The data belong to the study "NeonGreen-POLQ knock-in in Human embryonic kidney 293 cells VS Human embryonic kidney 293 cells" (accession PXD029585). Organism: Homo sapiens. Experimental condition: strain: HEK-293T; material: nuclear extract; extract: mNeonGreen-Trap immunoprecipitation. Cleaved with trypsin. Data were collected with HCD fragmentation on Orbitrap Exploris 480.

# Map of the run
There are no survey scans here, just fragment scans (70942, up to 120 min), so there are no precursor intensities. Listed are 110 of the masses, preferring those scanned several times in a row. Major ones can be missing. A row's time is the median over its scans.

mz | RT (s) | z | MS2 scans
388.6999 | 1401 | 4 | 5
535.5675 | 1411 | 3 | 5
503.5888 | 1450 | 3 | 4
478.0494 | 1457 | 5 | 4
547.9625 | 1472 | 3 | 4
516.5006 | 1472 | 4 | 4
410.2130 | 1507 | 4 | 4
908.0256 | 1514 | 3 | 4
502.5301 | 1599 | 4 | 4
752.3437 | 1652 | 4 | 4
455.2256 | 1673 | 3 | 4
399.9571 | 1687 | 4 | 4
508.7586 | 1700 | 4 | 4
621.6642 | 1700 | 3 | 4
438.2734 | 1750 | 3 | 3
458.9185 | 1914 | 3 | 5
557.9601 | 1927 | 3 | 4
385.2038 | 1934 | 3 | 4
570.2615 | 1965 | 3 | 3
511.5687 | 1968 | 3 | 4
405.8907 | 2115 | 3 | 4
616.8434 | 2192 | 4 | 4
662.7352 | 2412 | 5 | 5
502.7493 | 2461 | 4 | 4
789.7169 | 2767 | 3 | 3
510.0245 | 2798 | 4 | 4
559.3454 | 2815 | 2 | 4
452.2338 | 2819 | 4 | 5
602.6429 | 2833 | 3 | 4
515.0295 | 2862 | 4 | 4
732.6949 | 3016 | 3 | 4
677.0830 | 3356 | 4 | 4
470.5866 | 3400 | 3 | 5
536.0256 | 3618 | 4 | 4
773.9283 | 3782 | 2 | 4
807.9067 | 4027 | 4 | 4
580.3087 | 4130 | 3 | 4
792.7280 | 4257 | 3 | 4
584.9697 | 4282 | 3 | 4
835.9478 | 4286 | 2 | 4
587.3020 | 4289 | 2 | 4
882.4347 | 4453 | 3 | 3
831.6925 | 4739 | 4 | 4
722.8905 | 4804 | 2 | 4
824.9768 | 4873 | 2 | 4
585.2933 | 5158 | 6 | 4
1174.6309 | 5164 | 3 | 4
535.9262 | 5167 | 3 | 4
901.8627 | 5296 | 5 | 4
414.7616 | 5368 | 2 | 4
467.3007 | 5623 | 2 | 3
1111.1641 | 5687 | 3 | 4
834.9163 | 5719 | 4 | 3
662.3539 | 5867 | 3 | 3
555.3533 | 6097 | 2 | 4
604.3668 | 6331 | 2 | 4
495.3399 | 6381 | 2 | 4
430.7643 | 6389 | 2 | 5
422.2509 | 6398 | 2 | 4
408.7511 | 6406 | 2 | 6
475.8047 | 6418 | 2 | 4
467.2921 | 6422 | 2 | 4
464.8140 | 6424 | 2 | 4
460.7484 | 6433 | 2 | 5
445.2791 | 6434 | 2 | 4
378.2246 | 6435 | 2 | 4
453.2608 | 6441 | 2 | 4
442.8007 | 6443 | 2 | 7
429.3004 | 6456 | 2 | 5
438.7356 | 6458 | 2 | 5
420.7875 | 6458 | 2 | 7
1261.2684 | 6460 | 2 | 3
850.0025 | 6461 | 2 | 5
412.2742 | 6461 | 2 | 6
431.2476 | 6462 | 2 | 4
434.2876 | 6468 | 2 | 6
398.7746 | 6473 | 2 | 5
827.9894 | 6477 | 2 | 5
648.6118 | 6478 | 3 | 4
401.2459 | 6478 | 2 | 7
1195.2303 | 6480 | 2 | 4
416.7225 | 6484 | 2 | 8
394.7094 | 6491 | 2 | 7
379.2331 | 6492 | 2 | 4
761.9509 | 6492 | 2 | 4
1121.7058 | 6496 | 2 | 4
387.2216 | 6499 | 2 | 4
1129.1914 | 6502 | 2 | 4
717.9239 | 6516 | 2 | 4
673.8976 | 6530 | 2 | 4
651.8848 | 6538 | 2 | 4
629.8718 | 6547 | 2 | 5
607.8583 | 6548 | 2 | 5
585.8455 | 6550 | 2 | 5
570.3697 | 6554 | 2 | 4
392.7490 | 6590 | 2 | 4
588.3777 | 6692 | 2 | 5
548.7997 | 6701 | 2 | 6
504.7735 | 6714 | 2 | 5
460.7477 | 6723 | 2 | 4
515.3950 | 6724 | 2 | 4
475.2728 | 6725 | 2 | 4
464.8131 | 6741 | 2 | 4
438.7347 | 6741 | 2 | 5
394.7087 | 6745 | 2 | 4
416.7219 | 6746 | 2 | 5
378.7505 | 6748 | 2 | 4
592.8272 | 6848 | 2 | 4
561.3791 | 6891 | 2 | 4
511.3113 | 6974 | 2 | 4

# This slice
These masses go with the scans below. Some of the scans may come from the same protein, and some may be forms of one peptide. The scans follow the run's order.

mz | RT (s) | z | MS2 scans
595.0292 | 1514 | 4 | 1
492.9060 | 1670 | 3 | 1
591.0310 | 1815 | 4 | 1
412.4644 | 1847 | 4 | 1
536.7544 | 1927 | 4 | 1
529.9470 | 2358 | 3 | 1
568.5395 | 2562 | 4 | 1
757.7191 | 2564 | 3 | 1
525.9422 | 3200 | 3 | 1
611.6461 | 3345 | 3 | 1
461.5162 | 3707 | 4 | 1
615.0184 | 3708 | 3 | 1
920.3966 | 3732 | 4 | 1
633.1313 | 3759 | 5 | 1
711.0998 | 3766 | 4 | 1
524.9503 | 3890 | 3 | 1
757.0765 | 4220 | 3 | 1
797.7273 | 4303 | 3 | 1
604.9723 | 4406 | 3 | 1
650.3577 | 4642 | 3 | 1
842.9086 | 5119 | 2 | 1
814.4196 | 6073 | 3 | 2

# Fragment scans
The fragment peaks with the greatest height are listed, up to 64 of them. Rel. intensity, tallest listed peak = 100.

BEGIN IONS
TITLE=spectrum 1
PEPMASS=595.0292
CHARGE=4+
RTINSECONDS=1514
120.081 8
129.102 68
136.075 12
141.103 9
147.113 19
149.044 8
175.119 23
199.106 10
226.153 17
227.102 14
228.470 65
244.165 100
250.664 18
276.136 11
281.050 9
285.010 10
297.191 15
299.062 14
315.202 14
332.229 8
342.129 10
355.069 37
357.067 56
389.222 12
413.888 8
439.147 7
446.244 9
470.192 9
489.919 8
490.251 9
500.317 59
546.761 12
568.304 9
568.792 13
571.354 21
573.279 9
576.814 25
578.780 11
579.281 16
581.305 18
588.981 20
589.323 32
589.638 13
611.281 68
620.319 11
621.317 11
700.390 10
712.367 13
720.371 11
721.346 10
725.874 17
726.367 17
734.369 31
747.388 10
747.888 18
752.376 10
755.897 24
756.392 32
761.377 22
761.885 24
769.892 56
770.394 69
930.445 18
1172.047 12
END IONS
Fragment assignments: 147.113 (y1 +K) | 332.229 (y3 +KG) | 500.317 (y5 +PA) | 250.664 (y5^2+) | 571.354 (y6 +A) | 700.390 (y7 +E) | 930.445 (y9 +DD) | 578.780 (y11^2+ +PE) | 276.136 (b2 +M[+15.9949]K) | 389.222 (b3 +L) | 752.376 (b6 +PEH) | 546.761 (b10^2+) | 611.281 (b11^2+ +E) | 129.102 (y1-H2O) | 315.202 (y3-NH3) | 734.369 (b6-H2O) | 297.191 (internal PAK) | 342.129 (internal PED)
Putative peptide: M[+15.9949]KLPEHPEGGEPEDDEAPAKGK - very strong, 99%
From: Cell growth-regulating nucleolar protein (LYAR, Q9NX58)

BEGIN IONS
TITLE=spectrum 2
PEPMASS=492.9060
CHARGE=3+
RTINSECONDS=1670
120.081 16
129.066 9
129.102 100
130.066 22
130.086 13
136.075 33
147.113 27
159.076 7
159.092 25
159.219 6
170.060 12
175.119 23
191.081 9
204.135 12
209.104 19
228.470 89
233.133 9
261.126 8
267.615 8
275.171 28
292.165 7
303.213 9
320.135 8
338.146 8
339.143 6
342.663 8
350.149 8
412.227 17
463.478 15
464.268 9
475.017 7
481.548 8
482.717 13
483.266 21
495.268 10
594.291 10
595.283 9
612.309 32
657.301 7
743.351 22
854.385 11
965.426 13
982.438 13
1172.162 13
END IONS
Fragment assignments: 147.113 (y1 +K) | 204.135 (y2 +G) | 275.171 (y3 +A) | 412.227 (y4 +H) | 483.266 (y5 +A) | 612.309 (y6 +E) | 743.351 (y7 +M) | 292.165 (b2 +KY) | 129.102 (y1-H2O) | 130.086 (y1-NH3) | 594.291 (y6-H2O) | 595.283 (y6-NH3) | 854.385 (y8-NH3) | 982.438 (y9-NH3) | 320.135 (internal EAH-H2O) | 338.146 (internal EAH) | 136.075 (imm(Y)) | 159.092 (imm(W))
Putative peptide: KYWQQMEAHAGK - very strong, 99%
From: Zinc finger CCCH domain-containing protein 7B (ZC3H7B, Q9UGR2)

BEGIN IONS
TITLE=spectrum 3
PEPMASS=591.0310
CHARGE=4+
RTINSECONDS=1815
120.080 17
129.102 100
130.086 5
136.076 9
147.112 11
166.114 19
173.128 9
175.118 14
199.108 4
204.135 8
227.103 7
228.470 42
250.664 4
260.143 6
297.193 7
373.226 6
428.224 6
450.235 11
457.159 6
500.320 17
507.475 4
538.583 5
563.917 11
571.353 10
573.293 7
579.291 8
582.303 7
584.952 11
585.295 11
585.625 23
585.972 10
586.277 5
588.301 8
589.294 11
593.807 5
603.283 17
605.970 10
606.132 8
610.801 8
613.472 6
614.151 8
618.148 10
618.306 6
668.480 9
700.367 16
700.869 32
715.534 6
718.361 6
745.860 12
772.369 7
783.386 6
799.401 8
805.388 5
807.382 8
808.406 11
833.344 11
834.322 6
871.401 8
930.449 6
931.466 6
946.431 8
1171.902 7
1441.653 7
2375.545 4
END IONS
Relative to scan 1, the neutral mass is about 15.99 Da lighter. Recurring here: scan 1's y1, y5, y5^2+, y6 and y9. Moved by the same mass, divided by the ion's charge: that scan's b2 to 260.143, b3 to 373.226, b11^2+ to 603.283.
Fragment assignments: 147.112 (y1 +K) | 204.135 (y2 +G) | 500.320 (y5 +PAK) | 250.664 (y5^2+) | 571.353 (y6 +A) | 930.449 (y9 +DDE) | 946.431 (y18^2+) | 260.143 (b2 +MK) | 373.226 (b3 +L) | 603.283 (b11^2+) | 129.102 (y1-H2O) | 130.086 (y1-NH3) | 582.303 (b5-NH3) | 718.361 (b6-H2O)
Putative peptide: MKLPEHPEGGEPEDDEAPAKGK - strong, 90%
From: Cell growth-regulating nucleolar protein (LYAR, Q9NX58)

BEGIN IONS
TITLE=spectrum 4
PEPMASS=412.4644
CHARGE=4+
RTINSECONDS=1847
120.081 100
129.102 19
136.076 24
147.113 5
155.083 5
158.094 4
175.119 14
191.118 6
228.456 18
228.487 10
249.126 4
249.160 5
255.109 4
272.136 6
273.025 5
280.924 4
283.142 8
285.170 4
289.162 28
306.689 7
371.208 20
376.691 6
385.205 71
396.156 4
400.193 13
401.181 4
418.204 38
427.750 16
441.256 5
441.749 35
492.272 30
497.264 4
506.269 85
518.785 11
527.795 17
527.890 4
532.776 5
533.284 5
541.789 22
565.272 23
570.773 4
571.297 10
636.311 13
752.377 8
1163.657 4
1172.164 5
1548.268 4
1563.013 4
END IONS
Fragment assignments: 175.119 (y1 +R) | 289.162 (y2 +N) | 418.204 (y3 +E) | 565.272 (y4 +F) | 283.142 (y4^2+) | 636.311 (y5 +A) | 285.170 (b4^2+) | 385.205 (b6^2+ +AE) | 441.749 (b7^2+ +L) | 506.269 (b8^2+ +E) | 541.789 (b9^2+ +A) | 158.094 (y1-NH3) | 272.136 (y2-NH3) | 400.193 (y3-H2O) | 401.181 (y3-NH3) | 752.377 (b6-NH3) | 376.691 (b6-NH3^2+) | 497.264 (b8-H2O^2+) | 120.081 (imm(F))
Putative peptide: RRQQAELEAFENR - very strong, 99%
From: NF-X1-type zinc finger protein NFXL1 (NFXL1, Q6ZNB6)

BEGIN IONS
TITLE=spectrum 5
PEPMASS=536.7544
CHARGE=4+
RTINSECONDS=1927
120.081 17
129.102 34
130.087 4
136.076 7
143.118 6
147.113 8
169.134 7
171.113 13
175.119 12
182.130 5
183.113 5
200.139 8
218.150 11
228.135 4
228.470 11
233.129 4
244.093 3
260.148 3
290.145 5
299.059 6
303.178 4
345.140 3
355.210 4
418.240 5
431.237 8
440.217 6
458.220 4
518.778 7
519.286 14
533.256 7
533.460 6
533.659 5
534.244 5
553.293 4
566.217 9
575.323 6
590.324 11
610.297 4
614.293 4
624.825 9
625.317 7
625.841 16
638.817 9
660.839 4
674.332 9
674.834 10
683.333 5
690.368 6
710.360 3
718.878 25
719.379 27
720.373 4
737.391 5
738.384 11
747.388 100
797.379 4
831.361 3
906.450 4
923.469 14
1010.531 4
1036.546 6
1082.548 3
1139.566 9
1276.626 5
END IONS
Fragment assignments: 147.113 (y1 +K) | 218.150 (y2 +A) | 129.102 (y1-H2O) | 130.087 (y1-NH3) | 200.139 (y2-H2O) | 120.081 (imm(F)) | 136.076 (imm(Y))
Putative peptide: KYFLHDDRDDGVDYWAK as its M+1 isotope - very weak, 30% / NLLSCCKNQCPKELPCGHR as its M+1 isotope - very weak, 10% / NLLSCCKN[+0.9840]QCPKELPCGHR - very weak, 5%
From: Bcl-2-associated transcription factor 1 (BCLAF1, Q9NYF8), if the peptide is right

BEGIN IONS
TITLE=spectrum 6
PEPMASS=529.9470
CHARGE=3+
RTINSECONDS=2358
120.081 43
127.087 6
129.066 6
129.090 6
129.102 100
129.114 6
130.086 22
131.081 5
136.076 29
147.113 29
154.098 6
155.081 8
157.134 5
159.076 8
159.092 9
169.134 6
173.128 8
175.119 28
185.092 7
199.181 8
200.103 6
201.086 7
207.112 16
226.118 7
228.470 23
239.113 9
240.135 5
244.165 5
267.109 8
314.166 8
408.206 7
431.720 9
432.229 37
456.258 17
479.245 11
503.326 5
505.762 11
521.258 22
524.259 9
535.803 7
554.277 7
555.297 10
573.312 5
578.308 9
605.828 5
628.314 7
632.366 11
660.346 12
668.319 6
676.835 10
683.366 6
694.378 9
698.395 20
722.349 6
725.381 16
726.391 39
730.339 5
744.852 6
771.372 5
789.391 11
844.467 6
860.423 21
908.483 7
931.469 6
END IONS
Fragment assignments: 147.113 (y1 +K) | 408.206 (y4 +SSS) | 479.245 (y5 +A) | 578.308 (y6 +V) | 725.381 (y7 +F) | 431.720 (y8^2+ +H) | 314.166 (b5^2+) | 726.391 (b6 +V) | 432.229 (b7^2+ +H) | 505.762 (b8^2+ +F) | 555.297 (b9^2+ +V) | 129.102 (y1-H2O) | 130.086 (y1-NH3) | 698.395 (a6) | 120.081 (imm(F)) | 129.114 (imm(R))
Putative peptide: PRFEPVHFVASSSK - very strong, 99%
From: NF-kappa-B-repressing factor (NKRF, O15226)

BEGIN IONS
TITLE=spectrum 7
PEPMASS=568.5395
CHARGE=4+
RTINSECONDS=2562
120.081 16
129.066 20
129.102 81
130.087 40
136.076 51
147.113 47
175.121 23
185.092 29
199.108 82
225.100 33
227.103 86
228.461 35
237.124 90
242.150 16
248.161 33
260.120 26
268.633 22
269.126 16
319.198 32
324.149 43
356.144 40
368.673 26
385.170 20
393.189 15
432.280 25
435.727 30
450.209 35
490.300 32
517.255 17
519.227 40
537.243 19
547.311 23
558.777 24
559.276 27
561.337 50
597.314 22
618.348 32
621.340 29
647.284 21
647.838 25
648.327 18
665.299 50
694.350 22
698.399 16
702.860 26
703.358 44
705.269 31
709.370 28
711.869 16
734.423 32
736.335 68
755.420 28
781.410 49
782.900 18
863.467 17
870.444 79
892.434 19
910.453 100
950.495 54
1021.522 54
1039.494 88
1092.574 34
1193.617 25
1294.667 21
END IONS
Fragment assignments: 147.113 (y1 +K) | 490.300 (y4 +SQK) | 621.340 (y5 +M) | 734.423 (y6 +L) | 863.467 (y7 +E) | 950.495 (y8 +S) | 1092.574 (y10 +AA) | 1193.617 (y11 +T) | 597.314 (y11^2+) | 1294.667 (y12 +T) | 647.838 (y12^2+) | 711.869 (y13^2+ +Q) | 225.100 (b2 +HS) | 393.189 (b4 +PA) | 450.209 (b5 +G) | 537.243 (b6 +S) | 269.126 (b6^2+) | 665.299 (b7 +Q) | 736.335 (b8 +A) | 368.673 (b8^2+) | 129.102 (y1-H2O) | 130.087 (y1-NH3) | 702.860 (y13-H2O^2+) | 703.358 (y13-NH3^2+) | 519.227 (b6-H2O) | 260.120 (b6-H2O^2+) | 647.284 (b7-H2O) | 324.149 (b7-H2O^2+)
Putative peptide: HSPAGSQALQTTAASELMSQKK - very strong, 99%
From: NF-X1-type zinc finger protein NFXL1 (NFXL1, Q6ZNB6)

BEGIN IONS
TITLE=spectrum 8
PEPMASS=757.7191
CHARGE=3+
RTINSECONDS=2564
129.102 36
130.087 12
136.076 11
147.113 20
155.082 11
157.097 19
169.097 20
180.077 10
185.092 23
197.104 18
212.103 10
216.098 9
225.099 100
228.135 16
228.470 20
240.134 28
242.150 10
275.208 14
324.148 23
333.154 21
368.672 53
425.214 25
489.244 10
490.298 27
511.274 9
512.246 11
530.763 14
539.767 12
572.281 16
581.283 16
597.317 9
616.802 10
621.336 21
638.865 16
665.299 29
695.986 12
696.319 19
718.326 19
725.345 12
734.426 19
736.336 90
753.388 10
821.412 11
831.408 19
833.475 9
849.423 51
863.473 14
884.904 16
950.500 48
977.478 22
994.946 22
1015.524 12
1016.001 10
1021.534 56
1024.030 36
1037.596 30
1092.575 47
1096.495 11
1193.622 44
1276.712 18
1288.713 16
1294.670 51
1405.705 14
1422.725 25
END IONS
Same neutral mass as scan 7, at another charge and at about the same time. Recurring here: scan 7's y5, y6, y7, y8, y10, y11, y11^2+ and y12.
Fragment assignments: 147.113 (y1 +K) | 275.208 (y2 +K) | 490.298 (y4 +SQ) | 621.336 (y5 +M) | 734.426 (y6 +L) | 863.473 (y7 +E) | 950.500 (y8 +S) | 1021.534 (y9 +A) | 511.274 (y9^2+) | 1092.575 (y10 +A) | 1193.622 (y11 +T) | 597.317 (y11^2+) | 1294.670 (y12 +T) | 1422.725 (y13 +Q) | 1024.030 (y20^2+) | 225.099 (b2 +HS) | 665.299 (b7) | 333.154 (b7^2+) | 736.336 (b8 +A) | 368.672 (b8^2+) | 849.423 (b9 +L) | 425.214 (b9^2+) | 977.478 (b10 +Q) | 489.244 (b10^2+) | 539.767 (b11^2+ +T) | 129.102 (y1-H2O) | 130.087 (y1-NH3) | 1405.705 (y13-NH3) | 1015.524 (y20-NH3^2+) | 324.148 (b7-H2O^2+) | 718.326 (b8-H2O) | 831.408 (b9-H2O) | 530.763 (b11-H2O^2+) | 581.283 (b12-H2O^2+) | 616.802 (b13-H2O^2+) | 197.104 (a2) | 157.097 (internal SP-CO) | 169.097 (internal PA) | 185.092 (internal SP) | 216.098 (internal SQ) | 242.150 (internal LQ) | 512.246 (internal PAGSQA)
Putative peptide: HSPAGSQALQTTAASELMSQKK - very strong, 99%
From: NF-X1-type zinc finger protein NFXL1 (NFXL1, Q6ZNB6)

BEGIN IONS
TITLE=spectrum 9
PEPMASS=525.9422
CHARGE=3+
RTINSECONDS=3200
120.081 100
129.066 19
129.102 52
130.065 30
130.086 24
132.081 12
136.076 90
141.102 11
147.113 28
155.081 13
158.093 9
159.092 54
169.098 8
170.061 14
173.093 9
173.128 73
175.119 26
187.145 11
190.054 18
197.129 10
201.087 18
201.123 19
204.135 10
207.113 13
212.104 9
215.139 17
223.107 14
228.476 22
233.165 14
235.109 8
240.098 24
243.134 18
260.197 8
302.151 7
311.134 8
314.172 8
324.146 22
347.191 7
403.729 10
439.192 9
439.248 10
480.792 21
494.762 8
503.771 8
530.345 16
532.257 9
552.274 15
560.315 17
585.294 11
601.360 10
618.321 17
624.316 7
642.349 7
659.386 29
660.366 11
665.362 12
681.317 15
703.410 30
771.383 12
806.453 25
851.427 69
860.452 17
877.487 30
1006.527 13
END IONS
Fragment assignments: 147.113 (y1 +K) | 260.197 (y2 +L) | 530.345 (y4 +NR) | 659.386 (y5 +E) | 806.453 (y6 +F) | 403.729 (y6^2+) | 877.487 (y7 +A) | 439.248 (y7^2+) | 1006.527 (y8 +E) | 503.771 (y8^2+) | 560.315 (y9^2+ +L) | 129.102 (y1-H2O) | 130.086 (y1-NH3) | 642.349 (y5-NH3) | 860.452 (y7-NH3) | 494.762 (y8-H2O^2+) | 240.098 (b2-NH3) | 311.134 (b3-NH3) | 439.192 (b4-H2O) | 552.274 (b5-H2O) | 681.317 (b6-H2O) | 314.172 (internal AEL) | 120.081 (imm(F))
Putative peptide: QQAELEAFENRLK - very strong, 99%
From: NF-X1-type zinc finger protein NFXL1 (NFXL1, Q6ZNB6)

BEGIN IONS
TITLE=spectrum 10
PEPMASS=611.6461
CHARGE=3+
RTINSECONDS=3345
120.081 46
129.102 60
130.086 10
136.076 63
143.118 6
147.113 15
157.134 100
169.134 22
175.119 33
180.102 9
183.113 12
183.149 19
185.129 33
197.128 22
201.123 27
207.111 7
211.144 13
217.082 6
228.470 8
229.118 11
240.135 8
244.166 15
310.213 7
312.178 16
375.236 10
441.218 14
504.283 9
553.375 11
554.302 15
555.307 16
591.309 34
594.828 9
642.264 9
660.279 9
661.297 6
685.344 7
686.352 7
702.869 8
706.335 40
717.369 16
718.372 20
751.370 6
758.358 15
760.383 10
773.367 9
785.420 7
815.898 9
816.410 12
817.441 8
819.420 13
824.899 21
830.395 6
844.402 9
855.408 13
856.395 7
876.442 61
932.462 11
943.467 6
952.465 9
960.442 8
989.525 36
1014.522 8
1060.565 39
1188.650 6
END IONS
Fragment assignments: 175.119 (y1 +R) | 375.236 (y3 +SI) | 591.309 (y5 +SE) | 706.335 (y6 +D) | 819.420 (y7 +L) | 876.442 (y8 +G) | 989.525 (y9 +L) | 1060.565 (y10 +A) | 1188.650 (y11 +K) | 594.828 (y11^2+) | 702.869 (y13^2+ +SE) | 760.383 (y14^2+ +D) | 824.899 (y15^2+ +E) | 185.129 (b2 +AL) | 773.367 (b7) | 844.402 (b8 +A) | 815.898 (y15-H2O^2+) | 157.134 (a2) | 816.410 (a8) | 183.113 (internal SI-H2O) | 201.123 (internal SI) | 217.082 (internal SE) | 229.118 (internal LD)
Putative peptide: ALEDSEKALGLDSESIR - very strong, 99%
From: Zinc finger CCCH domain-containing protein 7B (ZC3H7B, Q9UGR2)

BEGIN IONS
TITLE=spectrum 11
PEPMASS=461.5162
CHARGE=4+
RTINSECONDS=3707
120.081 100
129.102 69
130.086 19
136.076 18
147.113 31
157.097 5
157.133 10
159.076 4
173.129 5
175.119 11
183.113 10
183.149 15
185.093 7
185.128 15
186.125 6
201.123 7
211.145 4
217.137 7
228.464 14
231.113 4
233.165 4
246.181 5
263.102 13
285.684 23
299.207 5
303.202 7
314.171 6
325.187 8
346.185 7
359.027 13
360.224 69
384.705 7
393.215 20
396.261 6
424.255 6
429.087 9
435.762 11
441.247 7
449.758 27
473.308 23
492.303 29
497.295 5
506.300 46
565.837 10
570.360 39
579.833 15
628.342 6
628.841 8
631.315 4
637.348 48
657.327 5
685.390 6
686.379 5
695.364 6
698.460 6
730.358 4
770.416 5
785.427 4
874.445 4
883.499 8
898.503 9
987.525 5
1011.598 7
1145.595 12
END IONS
Fragment assignments: 147.113 (y1 +K) | 246.181 (y2 +V) | 303.202 (y3 +G) | 360.224 (y4 +G) | 473.308 (y5 +L) | 570.360 (y6 +P) | 285.684 (y6^2+) | 685.390 (y7 +D) | 186.125 (b2 +KG) | 785.427 (b7) | 393.215 (b7^2+) | 898.503 (b8 +L) | 449.758 (b8^2+) | 1011.598 (b9 +L) | 506.300 (b9^2+) | 579.833 (b10^2+ +F) | 637.348 (b11^2+ +D) | 129.102 (y1-H2O) | 130.086 (y1-NH3) | 384.705 (b7-NH3^2+) | 441.247 (b8-NH3^2+) | 497.295 (b9-H2O^2+) | 628.342 (b11-H2O^2+) | 628.841 (b11-NH3^2+) | 157.097 (internal GV) | 159.076 (internal GT) | 183.149 (internal PL-CO) | 211.145 (internal PL) | 263.102 (internal FD) | 325.187 (internal PLGG) | 424.255 (internal PLGGV) | 120.081 (imm(F))
Putative peptide: KGTLNRDLLFDPLGGVK - very strong, 99%
From: Zinc finger CCCH domain-containing protein 7B (ZC3H7B, Q9UGR2)

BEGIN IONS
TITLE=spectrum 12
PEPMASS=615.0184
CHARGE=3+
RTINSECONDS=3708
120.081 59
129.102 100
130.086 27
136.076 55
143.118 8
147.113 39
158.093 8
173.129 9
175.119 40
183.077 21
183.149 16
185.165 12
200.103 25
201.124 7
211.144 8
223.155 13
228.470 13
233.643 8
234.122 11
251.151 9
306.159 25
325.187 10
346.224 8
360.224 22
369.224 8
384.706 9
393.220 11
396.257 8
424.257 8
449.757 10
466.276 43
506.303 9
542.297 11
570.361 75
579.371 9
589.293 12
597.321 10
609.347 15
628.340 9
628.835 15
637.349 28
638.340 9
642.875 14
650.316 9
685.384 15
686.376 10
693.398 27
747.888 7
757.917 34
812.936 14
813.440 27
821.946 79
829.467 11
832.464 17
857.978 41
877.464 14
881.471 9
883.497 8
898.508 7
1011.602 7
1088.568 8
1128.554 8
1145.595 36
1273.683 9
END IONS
The same neutral mass as scan 11, at another charge and at about the same time. The peaks in common include that scan's b8^2+, b9, b9^2+, b11^2+, y1, y4, y6 and y7.
Fragment assignments: 147.113 (y1 +K) | 360.224 (y4 +GGV) | 570.361 (y6 +PL) | 685.384 (y7 +D) | 832.464 (y8 +F) | 829.467 (y15^2+) | 857.978 (y16^2+ +G) | 393.220 (b7^2+) | 898.508 (b8 +L) | 449.757 (b8^2+) | 1011.602 (b9 +L) | 506.303 (b9^2+) | 1273.683 (b11 +FD) | 637.349 (b11^2+) | 129.102 (y1-H2O) | 130.086 (y1-NH3) | 384.706 (b7-NH3^2+) | 881.471 (b8-NH3) | 628.340 (b11-H2O^2+) | 628.835 (b11-NH3^2+) | 609.347 (prec-NH3^3+) | 325.187 (internal PLGG) | 424.257 (internal PLGGV) | 120.081 (imm(F))
Putative peptide: KGTLNRDLLFDPLGGVK - very strong, 99%
From: Zinc finger CCCH domain-containing protein 7B (ZC3H7B, Q9UGR2)

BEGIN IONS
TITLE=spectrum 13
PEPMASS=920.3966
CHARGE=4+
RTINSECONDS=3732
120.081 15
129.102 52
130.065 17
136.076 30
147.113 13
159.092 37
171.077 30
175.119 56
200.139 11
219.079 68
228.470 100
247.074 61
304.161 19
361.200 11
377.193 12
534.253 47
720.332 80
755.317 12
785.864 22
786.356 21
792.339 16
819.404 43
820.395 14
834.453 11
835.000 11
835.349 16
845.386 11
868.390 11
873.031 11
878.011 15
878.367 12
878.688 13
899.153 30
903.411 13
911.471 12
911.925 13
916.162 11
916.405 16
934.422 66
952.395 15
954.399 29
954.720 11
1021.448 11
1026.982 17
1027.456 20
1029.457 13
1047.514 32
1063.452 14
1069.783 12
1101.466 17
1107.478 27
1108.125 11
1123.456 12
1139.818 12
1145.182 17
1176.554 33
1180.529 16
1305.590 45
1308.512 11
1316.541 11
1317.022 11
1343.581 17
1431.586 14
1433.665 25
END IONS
Fragment assignments: 175.119 (y1 +R) | 304.161 (y2 +E) | 534.253 (y4 +TE) | 720.332 (y5 +W) | 819.404 (y6 +V) | 934.422 (y7 +D) | 1047.514 (y8 +I) | 1176.554 (y9 +E) | 1305.590 (y10 +E) | 1433.665 (y11 +Q) | 785.864 (y12^2+ +H) | 1026.982 (y16^2+) | 1123.456 (b19^2+) | 835.000 (b21^3+ +QE) | 1316.541 (b22^2+ +E) | 878.011 (b22^3+) | 916.405 (y7-H2O) | 120.081 (imm(F)) | 136.076 (imm(Y)) | 159.092 (imm(W))
Putative peptide: DM[+15.9949]INKQD[-18.0106]CKYGDNCTFAYHQEEIDVWTEER - very weak, 10% / DM[+15.9949]INKQDCKYGD[-18.0106]NCTFAYHQEEIDVWTEER - very weak, 10% / D[-18.0106]M[+15.9949]INKQDCKYGDNCTFAYHQEEIDVWTEER - very weak, 10%
The peaks do not settle the modification site.
From: Zinc finger CCCH domain-containing protein 7B (ZC3H7B, Q9UGR2), if the peptide is right

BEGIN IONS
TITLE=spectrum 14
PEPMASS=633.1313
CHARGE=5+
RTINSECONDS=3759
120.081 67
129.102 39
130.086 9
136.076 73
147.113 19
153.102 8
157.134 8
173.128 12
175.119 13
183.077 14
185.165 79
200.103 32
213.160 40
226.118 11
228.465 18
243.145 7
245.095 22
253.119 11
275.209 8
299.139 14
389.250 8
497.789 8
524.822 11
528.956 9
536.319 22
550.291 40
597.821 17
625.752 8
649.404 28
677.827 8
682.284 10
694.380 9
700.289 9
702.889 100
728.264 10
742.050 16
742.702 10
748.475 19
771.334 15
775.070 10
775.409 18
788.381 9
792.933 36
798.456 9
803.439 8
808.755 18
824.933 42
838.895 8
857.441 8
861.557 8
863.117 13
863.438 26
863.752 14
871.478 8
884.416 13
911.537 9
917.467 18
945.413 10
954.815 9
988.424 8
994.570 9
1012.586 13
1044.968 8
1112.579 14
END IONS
Fragment assignments: 147.113 (y1 +K) | 275.209 (y2 +K) | 389.250 (y3 +N) | 536.319 (y4 +F) | 649.404 (y5 +I) | 748.475 (y6 +V) | 861.557 (y7 +L) | 871.478 (y14^2+) | 1112.579 (y18^2+) | 742.050 (y18^3+) | 775.070 (y19^3+ +V) | 808.755 (y20^3+ +T) | 863.117 (y21^3+ +Y) | 917.467 (y22^3+ +Y) | 213.160 (b2 +VL) | 129.102 (y1-H2O) | 130.086 (y1-NH3) | 185.165 (a2) | 120.081 (imm(F)) | 136.076 (imm(Y)) | 775.409 (y19^3+ isotope)
Putative peptide: VLAQYYTVTDEHHRSEEELLVIFNKK - very strong, 99%
From: Cell growth-regulating nucleolar protein (LYAR, Q9NX58)

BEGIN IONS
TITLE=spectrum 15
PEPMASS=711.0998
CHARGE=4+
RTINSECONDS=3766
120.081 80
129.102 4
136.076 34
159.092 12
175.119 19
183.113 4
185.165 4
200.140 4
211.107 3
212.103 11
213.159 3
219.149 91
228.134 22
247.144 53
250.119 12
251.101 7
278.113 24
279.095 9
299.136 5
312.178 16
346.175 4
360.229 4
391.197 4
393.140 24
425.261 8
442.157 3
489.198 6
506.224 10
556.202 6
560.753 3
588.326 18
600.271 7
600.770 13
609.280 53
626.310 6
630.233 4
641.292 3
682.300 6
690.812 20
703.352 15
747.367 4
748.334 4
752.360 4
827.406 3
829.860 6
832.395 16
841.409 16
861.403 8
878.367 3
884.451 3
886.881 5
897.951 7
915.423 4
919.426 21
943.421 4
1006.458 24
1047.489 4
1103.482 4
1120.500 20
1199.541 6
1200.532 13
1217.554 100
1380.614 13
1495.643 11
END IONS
Fragment assignments: 175.119 (y1 +R) | 747.367 (y6) | 861.403 (y7 +N) | 1047.489 (y8 +W) | 626.310 (b10^2+) | 841.409 (b14^2+) | 897.951 (b15^2+ +L) | 391.197 (b6-H2O^2+) | 919.426 (b7-NH3) | 1006.458 (b8-NH3) | 832.395 (b14-H2O^2+) | 159.092 (imm(W))
Putative peptide: RLEEDRHSIDITSELWNDELQSR - strong, 90%
From: Breast cancer metastasis-suppressor 1-like protein (BRMS1L, Q5PSV4)

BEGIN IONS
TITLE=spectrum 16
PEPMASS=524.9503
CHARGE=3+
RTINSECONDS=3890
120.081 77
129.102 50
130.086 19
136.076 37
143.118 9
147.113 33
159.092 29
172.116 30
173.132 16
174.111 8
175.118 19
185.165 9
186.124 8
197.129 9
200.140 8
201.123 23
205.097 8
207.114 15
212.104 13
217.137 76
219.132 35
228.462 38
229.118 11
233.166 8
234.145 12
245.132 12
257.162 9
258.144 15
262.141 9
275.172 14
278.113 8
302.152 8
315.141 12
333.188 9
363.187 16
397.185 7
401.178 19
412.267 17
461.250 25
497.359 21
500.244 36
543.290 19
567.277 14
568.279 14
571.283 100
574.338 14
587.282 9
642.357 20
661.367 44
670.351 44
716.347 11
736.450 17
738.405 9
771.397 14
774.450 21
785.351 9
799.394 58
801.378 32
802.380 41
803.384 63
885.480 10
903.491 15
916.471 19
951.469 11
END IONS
Fragment assignments: 147.113 (y1 +K) | 275.172 (y2 +Q) | 461.250 (y3 +W) | 574.338 (y4 +L) | 661.367 (y5 +S) | 774.450 (y6 +L) | 903.491 (y7 +E) | 401.178 (b3 +RDE) | 500.244 (b4 +V) | 571.283 (b5 +A) | 670.351 (b6 +V) | 799.394 (b7 +E) | 129.102 (y1-H2O) | 130.086 (y1-NH3) | 257.162 (y2-H2O) | 258.144 (y2-NH3) | 885.480 (y7-H2O) | 642.357 (y11-H2O^2+) | 543.290 (a5) | 771.397 (a7) | 159.092 (imm(W))
Putative peptide: RDEVAVELSLWQK - very strong, 99%
From: NF-X1-type zinc finger protein NFXL1 (NFXL1, Q6ZNB6)

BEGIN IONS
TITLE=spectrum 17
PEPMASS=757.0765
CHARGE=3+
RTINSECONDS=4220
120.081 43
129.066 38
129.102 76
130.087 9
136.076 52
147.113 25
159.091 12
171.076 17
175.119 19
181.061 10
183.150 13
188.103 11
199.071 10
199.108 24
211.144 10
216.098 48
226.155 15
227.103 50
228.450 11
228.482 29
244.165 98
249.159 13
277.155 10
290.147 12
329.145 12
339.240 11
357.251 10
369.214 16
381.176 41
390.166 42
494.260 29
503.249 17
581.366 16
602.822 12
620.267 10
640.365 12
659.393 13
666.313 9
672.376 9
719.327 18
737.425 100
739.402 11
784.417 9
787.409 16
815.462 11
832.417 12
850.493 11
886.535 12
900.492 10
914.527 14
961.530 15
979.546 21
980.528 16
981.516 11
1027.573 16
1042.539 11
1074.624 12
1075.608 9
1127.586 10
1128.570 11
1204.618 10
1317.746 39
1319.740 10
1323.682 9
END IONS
Fragment assignments: 147.113 (y1 +K) | 244.165 (y2 +P) | 357.251 (y3 +I) | 640.365 (y6 +PAD) | 737.425 (y7 +P) | 369.214 (y7^2+) | 850.493 (y8 +I) | 979.546 (y9 +E) | 659.393 (y12^2+ +PLK) | 914.527 (y16^2+) | 1027.573 (y18^2+ +PE) | 216.098 (b2 +TN) | 129.102 (y1-H2O) | 130.087 (y1-NH3) | 226.155 (y2-H2O) | 339.240 (y3-H2O) | 961.530 (y9-H2O) | 199.071 (b2-NH3) | 188.103 (a2) | 381.176 (internal PPAD) | 390.166 (internal PEY) | 494.260 (internal PPADI) | 503.249 (internal PEYI) | 581.366 (internal PLKEI) | 666.313 (internal PEYIY) | 136.076 (imm(Y))
Putative peptide: TNPEYIYAPLKEIPPADIPK - very strong, 99%
From: NF-kappa-B-repressing factor (NKRF, O15226)

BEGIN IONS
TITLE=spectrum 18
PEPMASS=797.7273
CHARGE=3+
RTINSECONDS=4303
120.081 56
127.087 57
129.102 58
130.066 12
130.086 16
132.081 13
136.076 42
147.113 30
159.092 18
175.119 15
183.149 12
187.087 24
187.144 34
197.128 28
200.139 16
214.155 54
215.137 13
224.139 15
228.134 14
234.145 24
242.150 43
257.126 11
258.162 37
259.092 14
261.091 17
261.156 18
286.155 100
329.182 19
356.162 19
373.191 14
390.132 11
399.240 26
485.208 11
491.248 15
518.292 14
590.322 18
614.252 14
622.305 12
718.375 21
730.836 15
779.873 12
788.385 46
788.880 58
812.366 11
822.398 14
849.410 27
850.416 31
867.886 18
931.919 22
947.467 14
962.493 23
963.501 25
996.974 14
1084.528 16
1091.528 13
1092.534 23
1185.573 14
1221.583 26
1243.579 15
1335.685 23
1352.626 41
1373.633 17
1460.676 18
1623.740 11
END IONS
Fragment assignments: 147.113 (y1 +K) | 234.145 (y2 +S) | 491.248 (y4 +QE) | 590.322 (y5 +V) | 947.467 (y8 +EDI) | 1084.528 (y9 +H) | 1185.573 (y10 +T) | 1373.633 (y12 +GM) | 1460.676 (y13 +S) | 730.836 (y13^2+) | 1623.740 (y14 +Y) | 812.366 (y14^2+) | 996.974 (y17^2+ +LQQ) | 286.155 (b2 +VW) | 399.240 (b3 +L) | 129.102 (y1-H2O) | 130.086 (y1-NH3) | 867.886 (y15-NH3^2+) | 931.919 (y16-NH3^2+) | 258.162 (a2) | 136.076 (imm(Y)) | 159.092 (imm(W))
Putative peptide: VWLLQQYSGMTHEDIVQESK - very strong, 99%
From: Zinc finger CCCH domain-containing protein 7B (ZC3H7B, Q9UGR2)

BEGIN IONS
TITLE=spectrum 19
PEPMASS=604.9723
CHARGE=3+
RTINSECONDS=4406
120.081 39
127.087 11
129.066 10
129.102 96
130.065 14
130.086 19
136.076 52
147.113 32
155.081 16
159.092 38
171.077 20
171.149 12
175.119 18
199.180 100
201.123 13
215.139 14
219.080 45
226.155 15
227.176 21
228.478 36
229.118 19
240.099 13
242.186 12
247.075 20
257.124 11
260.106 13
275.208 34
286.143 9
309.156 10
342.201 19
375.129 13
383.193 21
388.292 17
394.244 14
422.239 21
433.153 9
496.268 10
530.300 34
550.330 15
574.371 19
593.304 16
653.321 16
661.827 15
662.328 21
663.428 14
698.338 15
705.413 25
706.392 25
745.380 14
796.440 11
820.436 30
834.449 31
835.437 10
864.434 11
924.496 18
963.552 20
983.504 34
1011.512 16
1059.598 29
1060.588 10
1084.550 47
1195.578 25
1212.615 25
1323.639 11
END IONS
Fragment assignments: 147.113 (y1 +K) | 275.208 (y2 +K) | 388.292 (y3 +L) | 574.371 (y4 +W) | 705.413 (y5 +M) | 820.436 (y6 +D) | 983.504 (y7 +Y) | 1084.550 (y8 +T) | 1212.615 (y9 +Q) | 227.176 (b2 +IL) | 342.201 (b3 +D) | 129.102 (y1-H2O) | 130.086 (y1-NH3) | 1195.578 (y9-NH3) | 1323.639 (y10-NH3) | 661.827 (y10-H2O^2+) | 662.328 (y10-NH3^2+) | 199.180 (a2) | 201.123 (internal LD-CO) | 219.080 (internal DM-CO) | 229.118 (internal LD) | 247.075 (internal DM) | 257.124 (internal QQ) | 260.106 (internal MQ) | 433.153 (internal DMW) | 136.076 (imm(Y)) | 159.092 (imm(W))
Putative peptide: ILDMQQTYDMWLKK - very strong, 99%
From: Zinc finger CCCH domain-containing protein 7B (ZC3H7B, Q9UGR2)
Looks chimeric with: KLPPGGIPGIDLSDPKQLAEFAR/4 at m/z 605.59, with 175.119 (y1) | 242.186 (b2) | 593.304 (y5) | 706.392 (y6) | 834.449 (y7) | 1059.598 (y9)

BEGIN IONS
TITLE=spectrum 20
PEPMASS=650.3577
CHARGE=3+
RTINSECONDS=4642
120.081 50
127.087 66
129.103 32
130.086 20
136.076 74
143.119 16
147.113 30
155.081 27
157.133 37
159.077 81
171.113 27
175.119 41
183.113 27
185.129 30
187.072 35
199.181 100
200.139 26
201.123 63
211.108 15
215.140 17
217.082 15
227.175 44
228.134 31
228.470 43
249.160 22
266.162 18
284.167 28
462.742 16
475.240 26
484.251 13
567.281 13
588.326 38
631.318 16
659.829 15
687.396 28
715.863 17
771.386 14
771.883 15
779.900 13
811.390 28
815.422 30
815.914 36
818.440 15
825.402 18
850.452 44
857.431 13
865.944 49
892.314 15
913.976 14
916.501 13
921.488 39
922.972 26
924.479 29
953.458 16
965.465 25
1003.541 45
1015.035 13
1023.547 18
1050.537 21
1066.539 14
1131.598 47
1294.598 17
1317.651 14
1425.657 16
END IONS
Fragment assignments: 175.119 (y1 +R) | 916.501 (y7) | 1003.541 (y8 +S) | 1131.598 (y9 +Q) | 227.175 (b2 +LL) | 200.139 (y3-NH3^2+) | 199.181 (a2) | 136.076 (imm(Y))
Putative peptide: LLLYDTVQSELEEKIR - strong, 90%
From: Breast cancer metastasis-suppressor 1-like protein (BRMS1L, Q5PSV4)
Looks chimeric with: GPPLREGEELVMDEEAYVLYHR/4 at m/z 651.32, with 155.081 (b2) | 475.240 (y3) | 588.326 (y4) | 687.396 (y5) | 850.452 (y6) | 921.488 (y7) | 965.465 (b9) | 1050.537 (y8) | 1294.598 (y10)

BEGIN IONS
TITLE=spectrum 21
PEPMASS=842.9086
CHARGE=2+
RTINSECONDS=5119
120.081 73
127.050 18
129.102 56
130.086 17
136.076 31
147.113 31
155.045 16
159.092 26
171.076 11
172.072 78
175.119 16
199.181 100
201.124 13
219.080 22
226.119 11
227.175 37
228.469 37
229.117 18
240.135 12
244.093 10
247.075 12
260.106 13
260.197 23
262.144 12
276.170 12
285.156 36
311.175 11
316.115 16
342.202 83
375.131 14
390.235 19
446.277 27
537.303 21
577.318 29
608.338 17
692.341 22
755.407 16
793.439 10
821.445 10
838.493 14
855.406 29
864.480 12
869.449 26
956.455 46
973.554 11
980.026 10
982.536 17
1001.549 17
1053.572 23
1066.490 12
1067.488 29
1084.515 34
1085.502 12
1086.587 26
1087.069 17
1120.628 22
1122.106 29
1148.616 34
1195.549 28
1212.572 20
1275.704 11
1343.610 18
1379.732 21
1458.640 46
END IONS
Compared with scan 19, this peptide measures about 128.09 Da lighter. Recurring here: scan 19's b2, b3 and y1. Shifted by that mass: that scan's y3 to 260.197 (y2 here), y4 to 446.277 (y3 here), y5 to 577.318 (y4 here), y6 to 692.341 (y5 here), y7 to 855.406 (y6 here).
Fragment assignments: 147.113 (y1 +K) | 260.197 (y2 +L) | 446.277 (y3 +W) | 577.318 (y4 +M) | 692.341 (y5 +D) | 855.406 (y6 +Y) | 956.455 (y7 +T) | 1084.515 (y8 +Q) | 1212.572 (y9 +Q) | 1343.610 (y10 +M) | 1458.640 (y11 +D) | 227.175 (b2 +IL) | 342.202 (b3 +D) | 129.102 (y1-H2O) | 130.086 (y1-NH3) | 1067.488 (y8-NH3) | 1195.549 (y9-NH3) | 199.181 (a2) | 201.124 (internal LD-CO) | 219.080 (internal DM-CO) | 229.117 (internal LD) | 247.075 (internal DM) | 260.106 (internal MQ) | 375.131 (internal DMQ) | 136.076 (imm(Y)) | 159.092 (imm(W))
Putative peptide: ILDMQQTYDMWLK - very strong, 99%
From: Zinc finger CCCH domain-containing protein 7B (ZC3H7B, Q9UGR2)
Looks chimeric with: GNLANVIRYFPTQALNFAFKDK/3 at m/z 843.12, with 172.072 (b2) | 285.156 (b3) | 390.235 (y3) | 537.303 (y4) | 608.338 (y5) | 755.407 (y6) | 838.493 (b8) | 869.449 (y7) | 982.536 (y8) | 1001.549 (b9) | 1053.572 (y9) | 1148.616 (b10) | 1379.732 (y12)

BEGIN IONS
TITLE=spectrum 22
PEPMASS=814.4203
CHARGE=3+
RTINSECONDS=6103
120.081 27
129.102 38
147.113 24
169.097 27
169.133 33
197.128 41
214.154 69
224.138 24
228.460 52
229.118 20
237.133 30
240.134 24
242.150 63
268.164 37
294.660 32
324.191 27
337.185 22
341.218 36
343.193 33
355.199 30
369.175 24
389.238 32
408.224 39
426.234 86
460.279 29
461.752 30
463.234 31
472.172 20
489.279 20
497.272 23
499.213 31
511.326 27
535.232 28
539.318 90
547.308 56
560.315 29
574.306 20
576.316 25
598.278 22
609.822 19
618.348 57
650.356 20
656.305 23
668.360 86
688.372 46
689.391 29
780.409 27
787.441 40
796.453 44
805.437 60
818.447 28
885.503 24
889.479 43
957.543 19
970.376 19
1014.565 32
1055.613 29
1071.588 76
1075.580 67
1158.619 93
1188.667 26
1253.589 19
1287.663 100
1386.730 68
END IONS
Fragment assignments: none
Putative peptide: unknown

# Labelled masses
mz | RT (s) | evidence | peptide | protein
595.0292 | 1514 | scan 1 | M[+15.9949]KLPEHPEGGEPEDDEAPAKGK | LYAR
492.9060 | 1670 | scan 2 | KYWQQMEAHAGK | ZC3H7B
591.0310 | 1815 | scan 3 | MKLPEHPEGGEPEDDEAPAKGK | LYAR
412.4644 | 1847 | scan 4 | RRQQAELEAFENR | NFXL1
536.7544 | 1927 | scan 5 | KYFLHDDRDDGVDYWAK as its M+1 isotope (only a guess) | BCLAF1, if the peptide is right
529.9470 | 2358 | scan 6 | PRFEPVHFVASSSK | NKRF
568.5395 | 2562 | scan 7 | HSPAGSQALQTTAASELMSQKK | NFXL1
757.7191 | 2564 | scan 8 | HSPAGSQALQTTAASELMSQKK | NFXL1
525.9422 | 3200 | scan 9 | QQAELEAFENRLK | NFXL1
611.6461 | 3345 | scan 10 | ALEDSEKALGLDSESIR | ZC3H7B
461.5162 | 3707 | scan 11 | KGTLNRDLLFDPLGGVK | ZC3H7B
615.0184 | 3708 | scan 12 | KGTLNRDLLFDPLGGVK | ZC3H7B
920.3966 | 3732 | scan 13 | DM[+15.9949]INKQD[-18.0106]CKYGDNCTFAYHQEEIDVWTEER (only a guess) | ZC3H7B, if the peptide is right
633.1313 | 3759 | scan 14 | VLAQYYTVTDEHHRSEEELLVIFNKK | LYAR
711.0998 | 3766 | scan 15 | RLEEDRHSIDITSELWNDELQSR | BRMS1L
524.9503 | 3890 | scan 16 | RDEVAVELSLWQK | NFXL1
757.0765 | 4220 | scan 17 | TNPEYIYAPLKEIPPADIPK | NKRF
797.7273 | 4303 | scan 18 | VWLLQQYSGMTHEDIVQESK | ZC3H7B
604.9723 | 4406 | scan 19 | ILDMQQTYDMWLKK | ZC3H7B
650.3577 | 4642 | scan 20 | LLLYDTVQSELEEKIR | BRMS1L
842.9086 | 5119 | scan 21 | ILDMQQTYDMWLK | ZC3H7B
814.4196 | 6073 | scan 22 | no label | -

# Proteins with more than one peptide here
- Scans 1, 3 and 14: 2 peptides of Cell growth-regulating nucleolar protein (LYAR, Q9NX58). These scans cover residues 287-308 and 336-361 of its 379 residues.
- Scans 2, 10, 11, 12, 18, 19 and 21: 6 peptides of Zinc finger CCCH domain-containing protein 7B (ZC3H7B, Q9UGR2). These scans cover residues 101-117, 517-533, 642-673 and 795-808 of its 977 residues. Scan 13 may belong here too.
- Scans 4, 7, 8, 9 and 16: 4 peptides of NF-X1-type zinc finger protein NFXL1 (NFXL1, Q6ZNB6). These scans cover residues 64-85, 851-865 and 874-886 of its 911 residues.
- Scans 6 and 17: 2 peptides of NF-kappa-B-repressing factor (NKRF, O15226). These scans cover residues 55-68 and 212-231 of its 690 residues.
- Scans 15 and 20: 2 peptides of Breast cancer metastasis-suppressor 1-like protein (BRMS1L, Q5PSV4). These scans cover residues 151-189 of its 323 residues.